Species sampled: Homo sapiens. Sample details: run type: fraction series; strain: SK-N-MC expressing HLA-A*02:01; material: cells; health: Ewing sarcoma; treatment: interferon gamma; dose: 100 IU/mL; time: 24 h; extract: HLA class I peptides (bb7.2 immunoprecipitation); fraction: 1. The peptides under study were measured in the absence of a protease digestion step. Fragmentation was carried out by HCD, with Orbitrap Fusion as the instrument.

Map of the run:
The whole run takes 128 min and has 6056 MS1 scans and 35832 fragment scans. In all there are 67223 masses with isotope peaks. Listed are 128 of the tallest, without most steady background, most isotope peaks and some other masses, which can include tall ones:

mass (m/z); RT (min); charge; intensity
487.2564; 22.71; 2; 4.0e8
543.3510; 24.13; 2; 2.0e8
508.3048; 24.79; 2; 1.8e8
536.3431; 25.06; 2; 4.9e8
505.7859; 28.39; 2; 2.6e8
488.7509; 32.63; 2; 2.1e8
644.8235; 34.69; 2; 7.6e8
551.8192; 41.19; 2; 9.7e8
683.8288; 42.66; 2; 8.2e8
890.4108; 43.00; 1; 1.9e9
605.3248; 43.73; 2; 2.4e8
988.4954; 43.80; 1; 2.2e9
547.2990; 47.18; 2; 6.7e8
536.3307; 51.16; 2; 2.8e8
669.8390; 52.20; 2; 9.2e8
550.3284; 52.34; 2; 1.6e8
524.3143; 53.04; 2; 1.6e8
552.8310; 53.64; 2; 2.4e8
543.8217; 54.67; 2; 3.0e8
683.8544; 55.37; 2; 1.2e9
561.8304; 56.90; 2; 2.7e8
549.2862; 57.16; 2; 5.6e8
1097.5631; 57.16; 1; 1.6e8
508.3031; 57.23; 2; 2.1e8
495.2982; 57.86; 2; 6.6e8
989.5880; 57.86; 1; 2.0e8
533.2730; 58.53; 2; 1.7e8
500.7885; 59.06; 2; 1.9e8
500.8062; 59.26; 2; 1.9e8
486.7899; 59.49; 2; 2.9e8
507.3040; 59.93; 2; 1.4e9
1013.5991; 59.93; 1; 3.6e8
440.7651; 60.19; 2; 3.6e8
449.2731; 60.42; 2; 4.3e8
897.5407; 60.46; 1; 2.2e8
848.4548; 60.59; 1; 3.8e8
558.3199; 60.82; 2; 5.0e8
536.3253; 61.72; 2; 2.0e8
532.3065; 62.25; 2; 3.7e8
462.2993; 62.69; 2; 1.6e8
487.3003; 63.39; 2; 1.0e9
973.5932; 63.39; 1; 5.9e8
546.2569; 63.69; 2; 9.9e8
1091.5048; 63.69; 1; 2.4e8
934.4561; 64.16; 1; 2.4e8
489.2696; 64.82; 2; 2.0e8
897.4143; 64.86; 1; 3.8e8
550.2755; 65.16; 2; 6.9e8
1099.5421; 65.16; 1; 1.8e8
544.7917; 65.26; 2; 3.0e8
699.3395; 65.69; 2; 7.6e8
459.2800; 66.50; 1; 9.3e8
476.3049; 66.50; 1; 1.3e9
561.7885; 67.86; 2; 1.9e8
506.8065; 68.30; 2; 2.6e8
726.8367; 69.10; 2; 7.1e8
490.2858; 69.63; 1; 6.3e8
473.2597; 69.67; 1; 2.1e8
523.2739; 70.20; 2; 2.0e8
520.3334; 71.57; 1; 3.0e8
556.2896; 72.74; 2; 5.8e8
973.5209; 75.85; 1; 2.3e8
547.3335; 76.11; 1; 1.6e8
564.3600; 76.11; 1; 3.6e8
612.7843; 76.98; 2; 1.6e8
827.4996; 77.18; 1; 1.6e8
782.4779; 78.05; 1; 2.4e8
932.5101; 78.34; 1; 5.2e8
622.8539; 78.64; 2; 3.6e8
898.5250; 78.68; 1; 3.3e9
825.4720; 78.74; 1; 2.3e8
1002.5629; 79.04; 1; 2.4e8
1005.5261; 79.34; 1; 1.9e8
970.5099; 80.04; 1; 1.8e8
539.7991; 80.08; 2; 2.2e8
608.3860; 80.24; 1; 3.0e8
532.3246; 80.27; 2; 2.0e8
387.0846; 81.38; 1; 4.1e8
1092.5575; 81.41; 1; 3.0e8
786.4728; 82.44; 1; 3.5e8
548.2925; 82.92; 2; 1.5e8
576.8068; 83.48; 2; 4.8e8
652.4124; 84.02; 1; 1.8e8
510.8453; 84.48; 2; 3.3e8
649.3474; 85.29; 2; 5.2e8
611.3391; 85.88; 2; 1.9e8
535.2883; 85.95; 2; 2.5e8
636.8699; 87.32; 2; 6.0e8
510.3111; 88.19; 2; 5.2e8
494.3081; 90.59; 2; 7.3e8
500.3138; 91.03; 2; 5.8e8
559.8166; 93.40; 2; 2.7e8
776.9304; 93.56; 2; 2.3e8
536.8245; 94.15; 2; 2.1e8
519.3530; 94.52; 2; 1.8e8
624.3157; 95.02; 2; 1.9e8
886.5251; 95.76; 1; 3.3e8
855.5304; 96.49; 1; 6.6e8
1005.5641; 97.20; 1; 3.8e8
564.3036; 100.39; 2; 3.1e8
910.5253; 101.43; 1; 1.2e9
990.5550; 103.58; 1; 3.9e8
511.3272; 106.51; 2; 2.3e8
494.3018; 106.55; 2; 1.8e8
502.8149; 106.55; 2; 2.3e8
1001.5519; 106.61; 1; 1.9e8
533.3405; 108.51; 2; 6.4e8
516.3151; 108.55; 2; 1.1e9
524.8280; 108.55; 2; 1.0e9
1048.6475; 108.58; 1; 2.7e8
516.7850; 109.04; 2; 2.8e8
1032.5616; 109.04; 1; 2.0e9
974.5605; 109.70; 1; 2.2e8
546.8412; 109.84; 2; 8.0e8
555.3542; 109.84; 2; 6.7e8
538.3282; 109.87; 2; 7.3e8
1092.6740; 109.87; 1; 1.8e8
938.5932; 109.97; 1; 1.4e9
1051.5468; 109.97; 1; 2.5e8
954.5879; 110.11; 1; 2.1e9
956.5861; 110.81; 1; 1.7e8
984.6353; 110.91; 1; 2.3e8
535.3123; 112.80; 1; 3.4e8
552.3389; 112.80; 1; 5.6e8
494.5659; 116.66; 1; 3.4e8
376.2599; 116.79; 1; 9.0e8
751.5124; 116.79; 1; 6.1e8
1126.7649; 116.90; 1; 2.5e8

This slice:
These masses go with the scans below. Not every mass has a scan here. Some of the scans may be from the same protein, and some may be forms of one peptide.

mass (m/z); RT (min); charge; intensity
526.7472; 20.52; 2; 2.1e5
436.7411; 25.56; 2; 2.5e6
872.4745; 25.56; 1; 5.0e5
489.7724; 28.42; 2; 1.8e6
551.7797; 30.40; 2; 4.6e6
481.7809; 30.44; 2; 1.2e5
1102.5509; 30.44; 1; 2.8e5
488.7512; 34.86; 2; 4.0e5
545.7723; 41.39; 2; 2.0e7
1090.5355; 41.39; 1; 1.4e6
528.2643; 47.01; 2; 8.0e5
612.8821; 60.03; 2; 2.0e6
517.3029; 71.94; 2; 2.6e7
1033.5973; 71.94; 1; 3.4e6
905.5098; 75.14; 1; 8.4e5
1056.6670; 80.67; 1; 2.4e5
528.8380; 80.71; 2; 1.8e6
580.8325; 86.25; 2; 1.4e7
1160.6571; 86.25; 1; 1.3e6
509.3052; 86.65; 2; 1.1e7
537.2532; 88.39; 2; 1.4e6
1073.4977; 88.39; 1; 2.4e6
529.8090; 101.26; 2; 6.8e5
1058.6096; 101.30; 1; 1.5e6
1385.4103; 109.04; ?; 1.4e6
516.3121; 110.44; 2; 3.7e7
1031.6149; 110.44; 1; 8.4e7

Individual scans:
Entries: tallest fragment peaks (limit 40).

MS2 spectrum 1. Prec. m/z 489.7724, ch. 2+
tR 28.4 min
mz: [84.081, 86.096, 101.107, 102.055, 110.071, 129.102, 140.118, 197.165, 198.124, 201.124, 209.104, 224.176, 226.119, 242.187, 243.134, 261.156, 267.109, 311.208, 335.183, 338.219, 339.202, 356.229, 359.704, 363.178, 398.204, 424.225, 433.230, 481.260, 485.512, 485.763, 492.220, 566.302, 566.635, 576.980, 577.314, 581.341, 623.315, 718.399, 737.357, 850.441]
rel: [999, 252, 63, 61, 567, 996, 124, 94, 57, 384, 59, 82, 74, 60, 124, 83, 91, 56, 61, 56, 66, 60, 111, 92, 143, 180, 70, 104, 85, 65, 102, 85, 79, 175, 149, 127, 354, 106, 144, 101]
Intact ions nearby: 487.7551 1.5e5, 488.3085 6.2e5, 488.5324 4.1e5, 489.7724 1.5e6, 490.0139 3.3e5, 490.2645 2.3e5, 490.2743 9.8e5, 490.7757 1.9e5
Leading candidate: KLNPGAHEL
Est. probability: 0.99
What each peak is: y3 at 398.204, y6 at 623.315, y7 at 737.357, y8 at 850.441, b2 at 242.187, b3 at 356.229, b6 at 581.341, b7 at 718.399, b7++ at 359.704, b8++ at 424.225, y2-H2O at 243.134, y4-H2O++ at 226.119, b2-H2O at 224.176, b3-H2O at 338.219, b3-NH3 at 339.202, a1 at 101.107, prec-NH3++ at 481.260, internal-AH at 209.104, internal-HE at 267.109, internal-PGAH at 363.178, internal-PGAHE at 492.220, immonium K-NH3 at 84.081, immonium L/I at 86.096, immonium E at 102.055, immonium H at 110.071

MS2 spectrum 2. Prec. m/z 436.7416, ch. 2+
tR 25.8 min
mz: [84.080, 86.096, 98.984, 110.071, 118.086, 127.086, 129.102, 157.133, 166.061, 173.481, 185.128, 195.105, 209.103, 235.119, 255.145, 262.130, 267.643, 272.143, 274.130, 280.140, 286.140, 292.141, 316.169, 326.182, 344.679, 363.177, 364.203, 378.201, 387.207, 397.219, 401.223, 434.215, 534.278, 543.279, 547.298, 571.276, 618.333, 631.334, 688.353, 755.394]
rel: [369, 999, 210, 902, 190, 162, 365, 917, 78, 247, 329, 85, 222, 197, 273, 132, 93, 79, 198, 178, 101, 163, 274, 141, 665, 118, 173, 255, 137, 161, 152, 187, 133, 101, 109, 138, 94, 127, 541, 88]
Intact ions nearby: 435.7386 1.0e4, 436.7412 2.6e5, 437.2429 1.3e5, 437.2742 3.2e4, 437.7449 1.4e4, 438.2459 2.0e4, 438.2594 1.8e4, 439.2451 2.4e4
Leading candidate: ALGPHAAHV
Est. probability: 0.99
What each peak is: y1 at 118.086, y2 at 255.145, y3 at 326.182, y4 at 397.219, y5 at 534.278, y5++ at 267.643, y6 at 631.334, y6++ at 316.169, y7 at 688.353, y7++ at 344.679, y8++ at 401.223, b2 at 185.128, b6 at 547.298, b7 at 618.333, b8 at 755.394, b8++ at 378.201, a2 at 157.133, internal-HA at 209.103, internal-PH at 235.119, internal-HAA at 280.140, internal-GPH at 292.141, internal-GPHA at 363.177, immonium L/I at 86.096, immonium H at 110.071

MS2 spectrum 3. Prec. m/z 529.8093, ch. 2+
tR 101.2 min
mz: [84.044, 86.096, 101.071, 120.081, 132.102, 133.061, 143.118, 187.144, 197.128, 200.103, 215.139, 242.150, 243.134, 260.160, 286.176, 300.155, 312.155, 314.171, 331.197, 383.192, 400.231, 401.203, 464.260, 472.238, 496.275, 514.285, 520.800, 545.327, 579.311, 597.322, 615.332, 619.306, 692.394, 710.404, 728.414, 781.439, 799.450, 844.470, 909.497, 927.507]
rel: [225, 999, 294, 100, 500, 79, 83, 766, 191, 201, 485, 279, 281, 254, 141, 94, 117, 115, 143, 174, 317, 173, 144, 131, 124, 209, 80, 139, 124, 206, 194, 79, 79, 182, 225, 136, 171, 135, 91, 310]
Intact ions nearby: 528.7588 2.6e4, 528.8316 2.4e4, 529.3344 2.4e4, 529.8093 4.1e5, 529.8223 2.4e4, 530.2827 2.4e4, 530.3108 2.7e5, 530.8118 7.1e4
Leading candidate: TLADLTLAQL
Est. probability: 0.99
What each peak is: y1 at 132.102, y2 at 260.160, y3 at 331.197, y5 at 545.327, y8 at 844.470, b2 at 215.139, b3 at 286.176, b4 at 401.203, b5 at 514.285, b6 at 615.332, b7 at 728.414, b8 at 799.450, b9 at 927.507, y2-H2O at 242.150, y2-NH3 at 243.134, y3-NH3 at 314.171, b2-H2O at 197.128, b4-H2O at 383.192, b5-H2O at 496.275, b6-H2O at 597.322, b7-H2O at 710.404, b8-H2O at 781.439, b9-H2O at 909.497, a2 at 187.144, prec-H2O++ at 520.800, internal-AQ at 200.103, internal-LAD at 300.155, immonium Q-NH3 at 84.044, immonium L/I at 86.096, immonium Q at 101.071

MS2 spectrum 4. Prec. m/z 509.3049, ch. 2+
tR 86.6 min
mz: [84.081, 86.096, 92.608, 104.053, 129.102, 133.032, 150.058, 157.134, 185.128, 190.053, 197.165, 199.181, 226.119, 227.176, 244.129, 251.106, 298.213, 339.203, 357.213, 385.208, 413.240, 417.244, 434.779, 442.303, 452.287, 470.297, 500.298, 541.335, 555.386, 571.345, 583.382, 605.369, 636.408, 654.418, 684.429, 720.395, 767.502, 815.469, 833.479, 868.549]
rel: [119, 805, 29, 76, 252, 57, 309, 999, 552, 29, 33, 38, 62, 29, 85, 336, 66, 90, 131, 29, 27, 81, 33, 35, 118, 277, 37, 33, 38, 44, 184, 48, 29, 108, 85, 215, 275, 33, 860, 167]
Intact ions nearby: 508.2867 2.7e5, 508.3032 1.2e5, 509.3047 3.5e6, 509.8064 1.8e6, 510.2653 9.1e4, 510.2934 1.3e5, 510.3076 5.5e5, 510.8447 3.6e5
Leading candidate: AILDKLITM
Est. probability: 0.99
What each peak is: y1 at 150.058, y2 at 251.106, y5 at 605.369, y6 at 720.395, y7 at 833.479, y7++ at 417.244, b2 at 185.128, b3 at 298.213, b4 at 413.240, b5 at 541.335, b6 at 654.418, b7 at 767.502, b8 at 868.549, b8++ at 434.779, y7-H2O at 815.469, b6-H2O at 636.408, a2 at 157.134, prec-H2O++ at 500.298, internal-IL-CO at 199.181, internal-IL at 227.176, internal-DK at 244.129, internal-LDK at 357.213, internal-ILDK at 470.297, immonium K-NH3 at 84.081, immonium L/I at 86.096, immonium M at 104.053

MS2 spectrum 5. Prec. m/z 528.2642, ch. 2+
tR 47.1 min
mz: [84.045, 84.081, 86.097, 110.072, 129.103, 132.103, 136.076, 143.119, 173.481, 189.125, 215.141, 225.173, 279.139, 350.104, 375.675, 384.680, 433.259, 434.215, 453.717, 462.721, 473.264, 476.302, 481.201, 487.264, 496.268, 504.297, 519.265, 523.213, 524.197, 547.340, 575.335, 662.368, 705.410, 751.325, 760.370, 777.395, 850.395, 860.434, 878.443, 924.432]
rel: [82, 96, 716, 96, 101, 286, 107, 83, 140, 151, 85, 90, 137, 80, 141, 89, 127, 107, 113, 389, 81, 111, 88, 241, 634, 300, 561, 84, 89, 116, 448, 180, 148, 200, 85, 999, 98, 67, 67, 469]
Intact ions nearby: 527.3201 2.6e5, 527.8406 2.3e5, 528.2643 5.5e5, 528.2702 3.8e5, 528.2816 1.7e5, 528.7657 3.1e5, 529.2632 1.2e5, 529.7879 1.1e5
Leading candidate: RLYAASDM(+15.99)L
Est. probability: 0.99
What each peak is: y1 at 132.103, y2 at 279.139, y4 at 481.201, b3 at 433.259, b4 at 504.297, b5 at 575.335, b6 at 662.368, b7 at 777.395, b8 at 924.432, b8++ at 462.721, y2-CH4SO at 215.141, b7-NH3 at 760.370, b8-CH4SO at 860.434, b8-H2O++ at 453.717, a4 at 476.302, a5 at 547.340, prec-CH4SO++ at 496.268, prec-H2O++ at 519.265, internal-SDM(+15.99) at 350.104, immonium L/I at 86.097, immonium Y at 136.076

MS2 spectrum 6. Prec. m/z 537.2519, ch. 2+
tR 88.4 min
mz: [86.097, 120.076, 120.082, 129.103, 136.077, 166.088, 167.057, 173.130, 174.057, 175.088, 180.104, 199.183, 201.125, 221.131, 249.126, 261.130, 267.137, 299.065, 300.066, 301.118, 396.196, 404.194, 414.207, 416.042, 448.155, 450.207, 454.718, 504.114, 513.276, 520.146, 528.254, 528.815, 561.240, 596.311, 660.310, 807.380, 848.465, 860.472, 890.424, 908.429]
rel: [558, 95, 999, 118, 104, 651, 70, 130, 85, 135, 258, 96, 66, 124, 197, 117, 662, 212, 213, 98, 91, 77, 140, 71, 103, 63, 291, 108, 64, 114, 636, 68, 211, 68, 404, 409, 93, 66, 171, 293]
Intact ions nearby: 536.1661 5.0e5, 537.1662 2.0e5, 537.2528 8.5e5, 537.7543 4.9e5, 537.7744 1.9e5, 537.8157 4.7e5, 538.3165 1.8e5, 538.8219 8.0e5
Leading candidate: LM(+15.99)DGQVFTF
Est. probability: 0.99
What each peak is: y1 at 166.088, y2 at 267.137, y3 at 414.207, y4 at 513.276, b2 at 261.130, b5 at 561.240, b6 at 660.310, b7 at 807.380, b8 at 908.429, y2-H2O at 249.126, y3-H2O at 396.196, b6-CH4SO at 596.311, b8-H2O at 890.424, prec-H2O++ at 528.254, internal-DGQ at 301.118, internal-M(+15.99)DGQ at 448.155, immonium L/I at 86.097, immonium F at 120.082

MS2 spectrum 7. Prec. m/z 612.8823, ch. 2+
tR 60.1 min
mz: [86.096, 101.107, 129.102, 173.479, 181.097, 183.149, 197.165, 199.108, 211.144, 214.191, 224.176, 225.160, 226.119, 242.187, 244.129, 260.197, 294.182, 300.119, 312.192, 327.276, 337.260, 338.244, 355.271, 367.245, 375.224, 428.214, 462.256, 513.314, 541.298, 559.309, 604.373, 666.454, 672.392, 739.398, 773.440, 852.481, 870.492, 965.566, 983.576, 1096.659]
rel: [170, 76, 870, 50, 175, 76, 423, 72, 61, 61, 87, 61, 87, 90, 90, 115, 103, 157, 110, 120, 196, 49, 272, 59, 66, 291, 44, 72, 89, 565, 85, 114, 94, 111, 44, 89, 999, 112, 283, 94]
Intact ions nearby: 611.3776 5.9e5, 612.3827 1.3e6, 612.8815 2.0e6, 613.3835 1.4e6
Leading candidate: KIIPTLPSDKL
Est. probability: 0.99
What each peak is: y2 at 260.197, y3 at 375.224, y4 at 462.256, y5 at 559.309, y6 at 672.392, y7 at 773.440, y8 at 870.492, y9 at 983.576, y10 at 1096.659, b2 at 242.187, b3 at 355.271, b6 at 666.454, b9 at 965.566, y5-H2O at 541.298, y8-H2O at 852.481, b2-H2O at 224.176, b2-NH3 at 225.160, b3-H2O at 337.260, b3-NH3 at 338.244, a1 at 101.107, a2 at 214.191, a3 at 327.276, prec-NH3++ at 604.373, internal-PT-H2O at 181.097, internal-IP-CO at 183.149, internal-PT at 199.108, internal-IP at 211.144, internal-DK at 244.129, internal-IPT-H2O at 294.182, internal-PSD at 300.119, internal-IPT at 312.192, internal-PSDK at 428.214, immonium L/I at 86.096

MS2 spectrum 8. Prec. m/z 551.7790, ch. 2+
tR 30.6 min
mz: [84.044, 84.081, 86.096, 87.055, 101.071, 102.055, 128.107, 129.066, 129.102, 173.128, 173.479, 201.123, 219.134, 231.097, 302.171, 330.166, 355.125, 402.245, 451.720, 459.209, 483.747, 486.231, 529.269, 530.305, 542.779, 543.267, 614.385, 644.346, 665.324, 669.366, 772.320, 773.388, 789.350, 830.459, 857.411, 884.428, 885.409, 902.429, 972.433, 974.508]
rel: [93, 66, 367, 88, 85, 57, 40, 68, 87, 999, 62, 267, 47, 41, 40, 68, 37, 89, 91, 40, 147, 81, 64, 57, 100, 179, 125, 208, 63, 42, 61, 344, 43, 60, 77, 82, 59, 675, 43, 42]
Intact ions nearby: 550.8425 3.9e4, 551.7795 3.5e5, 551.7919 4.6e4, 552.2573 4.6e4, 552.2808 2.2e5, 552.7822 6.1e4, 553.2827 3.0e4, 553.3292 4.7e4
Leading candidate: SLEENQRNL
Est. probability: 0.99
What each peak is: y3 at 402.245, y4 at 530.305, y5 at 644.346, y6 at 773.388, y7 at 902.429, y7++ at 451.720, b2 at 201.123, b3 at 330.166, b4 at 459.209, b7 at 857.411, b8++ at 486.231, y7-H2O at 884.428, y7-NH3 at 885.409, a2 at 173.128, a3 at 302.171, prec-NH3++ at 543.267, immonium E-H2O at 84.044, immonium L/I at 86.096, immonium N at 87.055, immonium Q at 101.071, immonium E at 102.055

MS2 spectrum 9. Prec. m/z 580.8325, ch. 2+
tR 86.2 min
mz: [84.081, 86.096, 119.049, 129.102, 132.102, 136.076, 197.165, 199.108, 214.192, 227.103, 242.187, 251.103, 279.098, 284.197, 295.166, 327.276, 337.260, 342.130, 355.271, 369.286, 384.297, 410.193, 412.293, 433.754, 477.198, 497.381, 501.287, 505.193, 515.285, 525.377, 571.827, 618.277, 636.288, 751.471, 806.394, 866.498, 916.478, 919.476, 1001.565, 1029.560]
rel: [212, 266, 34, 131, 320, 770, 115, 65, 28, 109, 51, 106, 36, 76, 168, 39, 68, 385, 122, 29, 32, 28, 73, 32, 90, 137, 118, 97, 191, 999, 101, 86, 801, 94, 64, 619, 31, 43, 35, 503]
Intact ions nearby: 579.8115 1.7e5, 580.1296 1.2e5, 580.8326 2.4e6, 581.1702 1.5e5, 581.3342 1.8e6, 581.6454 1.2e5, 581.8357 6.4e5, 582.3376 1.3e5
Leading candidate: KLLGLPEDYL
Est. probability: 0.99
What each peak is: y1 at 132.102, y2 at 295.166, y3 at 410.193, y5 at 636.288, y7 at 806.394, y8 at 919.476, b2 at 242.187, b3 at 355.271, b4 at 412.293, b5 at 525.377, b7 at 751.471, b8 at 866.498, b8++ at 433.754, b9 at 1029.560, b9++ at 515.285, y5-H2O at 618.277, b3-H2O at 337.260, a2 at 214.192, a3 at 327.276, a4 at 384.297, a5 at 497.381, a9 at 1001.565, prec-H2O++ at 571.827, internal-PE-CO at 199.108, internal-PE at 227.103, internal-DY-CO at 251.103, internal-DY at 279.098, internal-LLG at 284.197, internal-PED at 342.130, internal-PEDY at 505.193, immonium K-NH3 at 84.081, immonium L/I at 86.096, immonium Y at 136.076

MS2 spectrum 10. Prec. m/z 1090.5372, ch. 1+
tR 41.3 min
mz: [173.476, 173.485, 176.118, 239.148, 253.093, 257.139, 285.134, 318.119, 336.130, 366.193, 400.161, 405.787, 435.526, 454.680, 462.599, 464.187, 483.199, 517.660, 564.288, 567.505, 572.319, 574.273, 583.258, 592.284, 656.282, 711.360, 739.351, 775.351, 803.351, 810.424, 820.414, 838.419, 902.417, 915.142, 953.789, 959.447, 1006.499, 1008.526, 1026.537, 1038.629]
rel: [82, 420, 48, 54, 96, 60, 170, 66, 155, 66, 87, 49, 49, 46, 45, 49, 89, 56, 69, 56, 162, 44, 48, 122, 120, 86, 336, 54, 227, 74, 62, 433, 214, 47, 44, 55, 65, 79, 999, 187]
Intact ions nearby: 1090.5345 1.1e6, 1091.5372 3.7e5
Leading candidate: KQM(+15.99)DHFVGL
Est. probability: 0.90
What each peak is: y5 at 572.319, b5 at 656.282, b6 at 803.351, b7 at 902.417, b8 at 959.447, b5-CH4SO at 592.284, b6-CH4SO at 739.351, b7-CH4SO at 838.419, a6 at 775.351, prec-CH4SO at 1026.537

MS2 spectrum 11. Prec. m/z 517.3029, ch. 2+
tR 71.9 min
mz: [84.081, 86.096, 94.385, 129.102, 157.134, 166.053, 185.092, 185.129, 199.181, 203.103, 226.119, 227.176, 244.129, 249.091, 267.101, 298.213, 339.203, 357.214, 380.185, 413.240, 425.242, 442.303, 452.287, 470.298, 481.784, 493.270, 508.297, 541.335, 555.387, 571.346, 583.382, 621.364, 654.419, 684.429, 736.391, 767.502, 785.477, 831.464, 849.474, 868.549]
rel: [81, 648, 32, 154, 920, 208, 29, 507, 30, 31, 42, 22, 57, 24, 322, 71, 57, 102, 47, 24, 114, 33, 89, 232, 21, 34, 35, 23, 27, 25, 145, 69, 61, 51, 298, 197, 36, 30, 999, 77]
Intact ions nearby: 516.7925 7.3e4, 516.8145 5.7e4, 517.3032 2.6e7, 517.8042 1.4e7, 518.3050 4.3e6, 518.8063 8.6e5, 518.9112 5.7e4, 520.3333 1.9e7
Against scan 4, the neutral mass is about 16.00 Da heavier. Recurring here: scan 4's b2, b3, b4, b5, b6, b7 and b8. Shifted by that mass: that scan's y1 to 166.053, y2 to 267.101, y5 to 621.364, y6 to 736.391, y7 to 849.474.
Leading candidate: AILDKLITM(+15.99)
Est. probability: 0.99
What each peak is: y1 at 166.053, y2 at 267.101, y3 at 380.185, y4 at 493.270, y5 at 621.364, y6 at 736.391, y7 at 849.474, y7++ at 425.242, y8++ at 481.784, b2 at 185.129, b3 at 298.213, b4 at 413.240, b5 at 541.335, b6 at 654.419, b7 at 767.502, b8 at 868.549, y2-CH4SO at 203.103, y2-H2O at 249.091, y7-CH4SO at 785.477, y7-H2O at 831.464, a2 at 157.134, prec-H2O++ at 508.297, internal-IL-CO at 199.181, internal-IL at 227.176, internal-DK at 244.129, internal-LDK at 357.214, internal-ILDK at 470.298, immonium K-NH3 at 84.081, immonium L/I at 86.096

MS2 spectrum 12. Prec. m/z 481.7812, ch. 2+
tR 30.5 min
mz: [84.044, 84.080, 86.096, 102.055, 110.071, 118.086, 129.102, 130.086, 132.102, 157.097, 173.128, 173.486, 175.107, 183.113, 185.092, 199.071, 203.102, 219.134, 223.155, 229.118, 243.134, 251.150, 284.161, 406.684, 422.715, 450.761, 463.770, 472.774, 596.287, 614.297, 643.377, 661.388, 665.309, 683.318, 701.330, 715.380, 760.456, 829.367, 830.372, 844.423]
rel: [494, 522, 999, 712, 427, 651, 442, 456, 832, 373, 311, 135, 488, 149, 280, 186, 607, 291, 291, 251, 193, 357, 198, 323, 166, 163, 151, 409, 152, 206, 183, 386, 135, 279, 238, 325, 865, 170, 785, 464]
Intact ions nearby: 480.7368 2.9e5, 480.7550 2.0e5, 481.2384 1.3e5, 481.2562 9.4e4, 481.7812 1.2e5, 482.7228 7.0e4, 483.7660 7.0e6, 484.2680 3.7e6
Leading candidate: TTVGKGVTTV
Est. probability: 0.99
What each peak is: y1 at 118.086, y2 at 219.134, y7 at 661.388, y8 at 760.456, b2 at 203.102, b7 at 643.377, b2-H2O at 185.092, b3-H2O at 284.161, a2 at 175.107, prec-H2O++ at 472.774, immonium K-NH3 at 84.080

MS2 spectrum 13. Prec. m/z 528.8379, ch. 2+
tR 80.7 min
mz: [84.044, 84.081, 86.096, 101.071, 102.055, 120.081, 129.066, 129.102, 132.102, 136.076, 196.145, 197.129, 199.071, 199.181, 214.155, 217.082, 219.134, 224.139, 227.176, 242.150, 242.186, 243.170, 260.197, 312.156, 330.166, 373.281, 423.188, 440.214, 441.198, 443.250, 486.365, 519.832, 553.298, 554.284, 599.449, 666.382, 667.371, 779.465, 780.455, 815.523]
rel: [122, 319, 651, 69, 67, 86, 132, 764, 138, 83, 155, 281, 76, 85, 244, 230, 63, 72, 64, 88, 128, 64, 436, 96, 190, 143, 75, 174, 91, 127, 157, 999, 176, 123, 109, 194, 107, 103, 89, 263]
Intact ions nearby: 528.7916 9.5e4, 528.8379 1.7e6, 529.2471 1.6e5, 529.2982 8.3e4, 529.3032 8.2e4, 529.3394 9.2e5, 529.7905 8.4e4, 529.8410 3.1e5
Leading candidate: QISEIIIKL
Est. probability: 0.99
What each peak is: y1 at 132.102, y2 at 260.197, y3 at 373.281, y4 at 486.365, y5 at 599.449, y7 at 815.523, b2 at 242.150, y2-H2O at 242.186, y2-NH3 at 243.170, b2-H2O at 224.139, b3-NH3 at 312.156, b4-H2O at 440.214, b4-NH3 at 441.198, b5-H2O at 553.298, b5-NH3 at 554.284, b6-H2O at 666.382, b6-NH3 at 667.371, b7-H2O at 779.465, b7-NH3 at 780.455, a1 at 101.071, a2 at 214.155, prec-H2O++ at 519.832, internal-SE-H2O at 199.071, internal-II-CO at 199.181, internal-SE at 217.082, internal-II at 227.176, internal-ISE at 330.166, internal-ISEI at 443.250, immonium E-H2O at 84.044, immonium K-NH3 at 84.081, immonium L/I at 86.096, immonium E at 102.055

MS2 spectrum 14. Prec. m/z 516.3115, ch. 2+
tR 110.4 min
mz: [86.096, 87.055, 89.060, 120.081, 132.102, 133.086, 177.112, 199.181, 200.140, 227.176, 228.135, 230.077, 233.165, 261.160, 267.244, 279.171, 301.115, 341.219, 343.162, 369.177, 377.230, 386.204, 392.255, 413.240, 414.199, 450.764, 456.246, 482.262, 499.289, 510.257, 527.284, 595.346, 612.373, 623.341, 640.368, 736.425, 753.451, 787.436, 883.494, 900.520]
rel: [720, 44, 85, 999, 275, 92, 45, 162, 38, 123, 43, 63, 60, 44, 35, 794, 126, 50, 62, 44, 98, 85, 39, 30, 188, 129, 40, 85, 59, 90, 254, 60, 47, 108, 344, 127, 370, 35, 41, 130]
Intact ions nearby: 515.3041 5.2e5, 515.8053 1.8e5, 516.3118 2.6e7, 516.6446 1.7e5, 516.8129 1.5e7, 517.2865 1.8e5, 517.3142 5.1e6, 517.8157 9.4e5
Leading candidate: IIADNIIFL
Est. probability: 0.99
What each peak is: y1 at 132.102, y2 at 279.171, y3 at 392.255, b2 at 227.176, b4 at 413.240, b5 at 527.284, b6 at 640.368, b7 at 753.451, b8 at 900.520, y2-H2O at 261.160, y7-H2O at 787.436, b5-NH3 at 510.257, b6-NH3 at 623.341, b7-NH3 at 736.425, b8-NH3 at 883.494, a2 at 199.181, a5 at 499.289, a6 at 612.373, internal-NI-CO at 200.140, internal-NI at 228.135, internal-DN at 230.077, internal-ADN at 301.115, internal-NII at 341.219, internal-DNI at 343.162, internal-IADN at 414.199, internal-DNII at 456.246, immonium L/I at 86.096, immonium N at 87.055, immonium F at 120.081

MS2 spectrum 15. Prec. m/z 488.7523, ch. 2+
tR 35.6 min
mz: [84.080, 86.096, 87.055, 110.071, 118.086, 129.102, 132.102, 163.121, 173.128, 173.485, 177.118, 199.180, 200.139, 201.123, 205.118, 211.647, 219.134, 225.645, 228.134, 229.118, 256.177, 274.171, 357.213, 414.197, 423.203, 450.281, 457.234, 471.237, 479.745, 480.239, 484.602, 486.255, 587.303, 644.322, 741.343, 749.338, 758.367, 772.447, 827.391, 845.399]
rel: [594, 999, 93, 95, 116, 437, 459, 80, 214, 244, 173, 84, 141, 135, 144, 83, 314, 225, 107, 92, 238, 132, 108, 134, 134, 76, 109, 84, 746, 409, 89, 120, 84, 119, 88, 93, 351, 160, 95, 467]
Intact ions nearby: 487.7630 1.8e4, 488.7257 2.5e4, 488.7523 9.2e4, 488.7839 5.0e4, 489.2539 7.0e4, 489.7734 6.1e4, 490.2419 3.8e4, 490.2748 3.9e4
Leading candidate: KLDETGNSL
Est. probability: 0.99
What each peak is: y1 at 132.102, y2 at 219.134, b3 at 357.213, b4 at 486.255, b5 at 587.303, b6 at 644.322, b7 at 758.367, b8 at 845.399, b8++ at 423.203, y2-H2O at 201.123, b7-NH3 at 741.343, b8-H2O at 827.391, b8-H2O++ at 414.197, prec-H2O++ at 479.745, prec-NH3++ at 480.239, internal-LD at 229.118, immonium K-NH3 at 84.080, immonium L/I at 86.096, immonium N at 87.055

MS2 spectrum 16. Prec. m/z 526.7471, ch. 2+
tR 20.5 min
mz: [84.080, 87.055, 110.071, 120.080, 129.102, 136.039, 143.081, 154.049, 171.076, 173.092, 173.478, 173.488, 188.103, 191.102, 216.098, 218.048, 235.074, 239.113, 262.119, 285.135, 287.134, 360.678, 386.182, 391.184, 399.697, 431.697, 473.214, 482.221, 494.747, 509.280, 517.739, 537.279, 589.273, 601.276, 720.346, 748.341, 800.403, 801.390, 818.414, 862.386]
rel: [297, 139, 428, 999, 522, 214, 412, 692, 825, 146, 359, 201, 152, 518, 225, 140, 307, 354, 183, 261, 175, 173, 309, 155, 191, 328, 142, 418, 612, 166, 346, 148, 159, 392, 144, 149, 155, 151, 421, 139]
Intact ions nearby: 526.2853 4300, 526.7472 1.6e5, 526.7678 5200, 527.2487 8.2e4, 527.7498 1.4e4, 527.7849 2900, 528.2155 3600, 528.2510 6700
Leading candidate: SM(+15.99)KTHFNTA
Est. probability: 0.95
What each peak is: y2 at 191.102, y5 at 589.273, y7 at 818.414, b2 at 235.074, b5 at 601.276, b6 at 748.341, b7 at 862.386, b7++ at 431.697, b8++ at 482.221, y2-H2O at 173.092, y3-H2O at 287.134, y7-H2O at 800.403, y7-NH3 at 801.390, b2-CH4SO at 171.076, b5-CH4SO at 537.279, b8-H2O++ at 473.214, a6 at 720.346, prec-CH4SO++ at 494.747, prec-H2O++ at 517.739, internal-NT-CO at 188.103, internal-NT at 216.098, internal-TH at 239.113, internal-FN at 262.119, internal-HF at 285.135, internal-THF at 386.182, immonium K-NH3 at 84.080, immonium N at 87.055, immonium H at 110.071, immonium F at 120.080

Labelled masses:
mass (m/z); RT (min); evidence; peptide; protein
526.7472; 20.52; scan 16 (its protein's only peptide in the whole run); SM(+15.99)KTHFNTA; OAS1 (rests on one peptide)
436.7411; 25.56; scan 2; ALGPHAAHV; ZIC2
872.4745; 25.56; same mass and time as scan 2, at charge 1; ALGPHAAHV; ZIC2
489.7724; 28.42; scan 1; KLNPGAHEL; ZIC2
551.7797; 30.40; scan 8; SLEENQRNL; NF1
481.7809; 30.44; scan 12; TTVGKGVTTV; MYCBP2
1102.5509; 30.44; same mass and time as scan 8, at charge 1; SLEENQRNL; NF1
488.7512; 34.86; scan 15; KLDETGNSL; TOP2A
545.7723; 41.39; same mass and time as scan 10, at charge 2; KQM(+15.99)DHFVGL; NF1
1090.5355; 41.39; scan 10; KQM(+15.99)DHFVGL; NF1
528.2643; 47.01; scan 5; RLYAASDM(+15.99)L; KBTBD6 (or a close relative)
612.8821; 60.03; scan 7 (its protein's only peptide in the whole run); KIIPTLPSDKL; TWIST1 (or a close relative) (rests on one peptide)
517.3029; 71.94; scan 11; AILDKLITM(+15.99); NF1
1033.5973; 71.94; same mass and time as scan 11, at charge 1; AILDKLITM(+15.99); NF1
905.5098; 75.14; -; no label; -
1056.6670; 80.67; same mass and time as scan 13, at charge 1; QISEIIIKL; MYCBP2
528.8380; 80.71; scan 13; QISEIIIKL; MYCBP2
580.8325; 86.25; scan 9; KLLGLPEDYL; TOP2A
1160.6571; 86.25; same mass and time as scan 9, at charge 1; KLLGLPEDYL; TOP2A
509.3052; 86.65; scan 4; AILDKLITM; NF1
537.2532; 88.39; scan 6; LM(+15.99)DGQVFTF; MYCBP2
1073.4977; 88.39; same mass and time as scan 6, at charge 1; LM(+15.99)DGQVFTF; MYCBP2
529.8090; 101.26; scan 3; TLADLTLAQL; KBTBD6 (or a close relative)
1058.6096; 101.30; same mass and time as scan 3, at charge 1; TLADLTLAQL; KBTBD6 (or a close relative)
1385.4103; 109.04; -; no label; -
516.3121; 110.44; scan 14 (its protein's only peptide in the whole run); IIADNIIFL; SSBP1 (rests on one peptide)
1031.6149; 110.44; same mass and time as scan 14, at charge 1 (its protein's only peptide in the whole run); IIADNIIFL; SSBP1 (rests on one peptide)

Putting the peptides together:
- Scans 1 and 2: 2 peptides of Zinc finger protein ZIC 2 (ZIC2, O95409). These scans cover residues 61-69 and 97-105 of its 532 residues.
- Scans 3 and 5: 2 peptides of Kelch repeat and BTB domain-containing protein 6 (KBTBD6, Q86V97). These scans cover residues 143-151 and 213-222 of its 674 residues. Each could also come from a close relative.
- Scans 4, 8, 10 and 11: 3 peptides of Neurofibromin (NF1, P21359). These scans cover residues 1331-1339, 1973-1981 and 2372-2380 of its 2839 residues.
- Scans 6, 12 and 13: 3 peptides of E3 ubiquitin-protein ligase MYCBP2 (MYCBP2, O75592). These scans cover residues 1007-1015, 4134-4143 and 4170-4178 of its 4678 residues.
- Scans 9 and 15: 2 peptides of DNA topoisomerase 2-alpha (TOP2A, P11388). These scans cover residues 278-286 and 676-685 of its 1531 residues.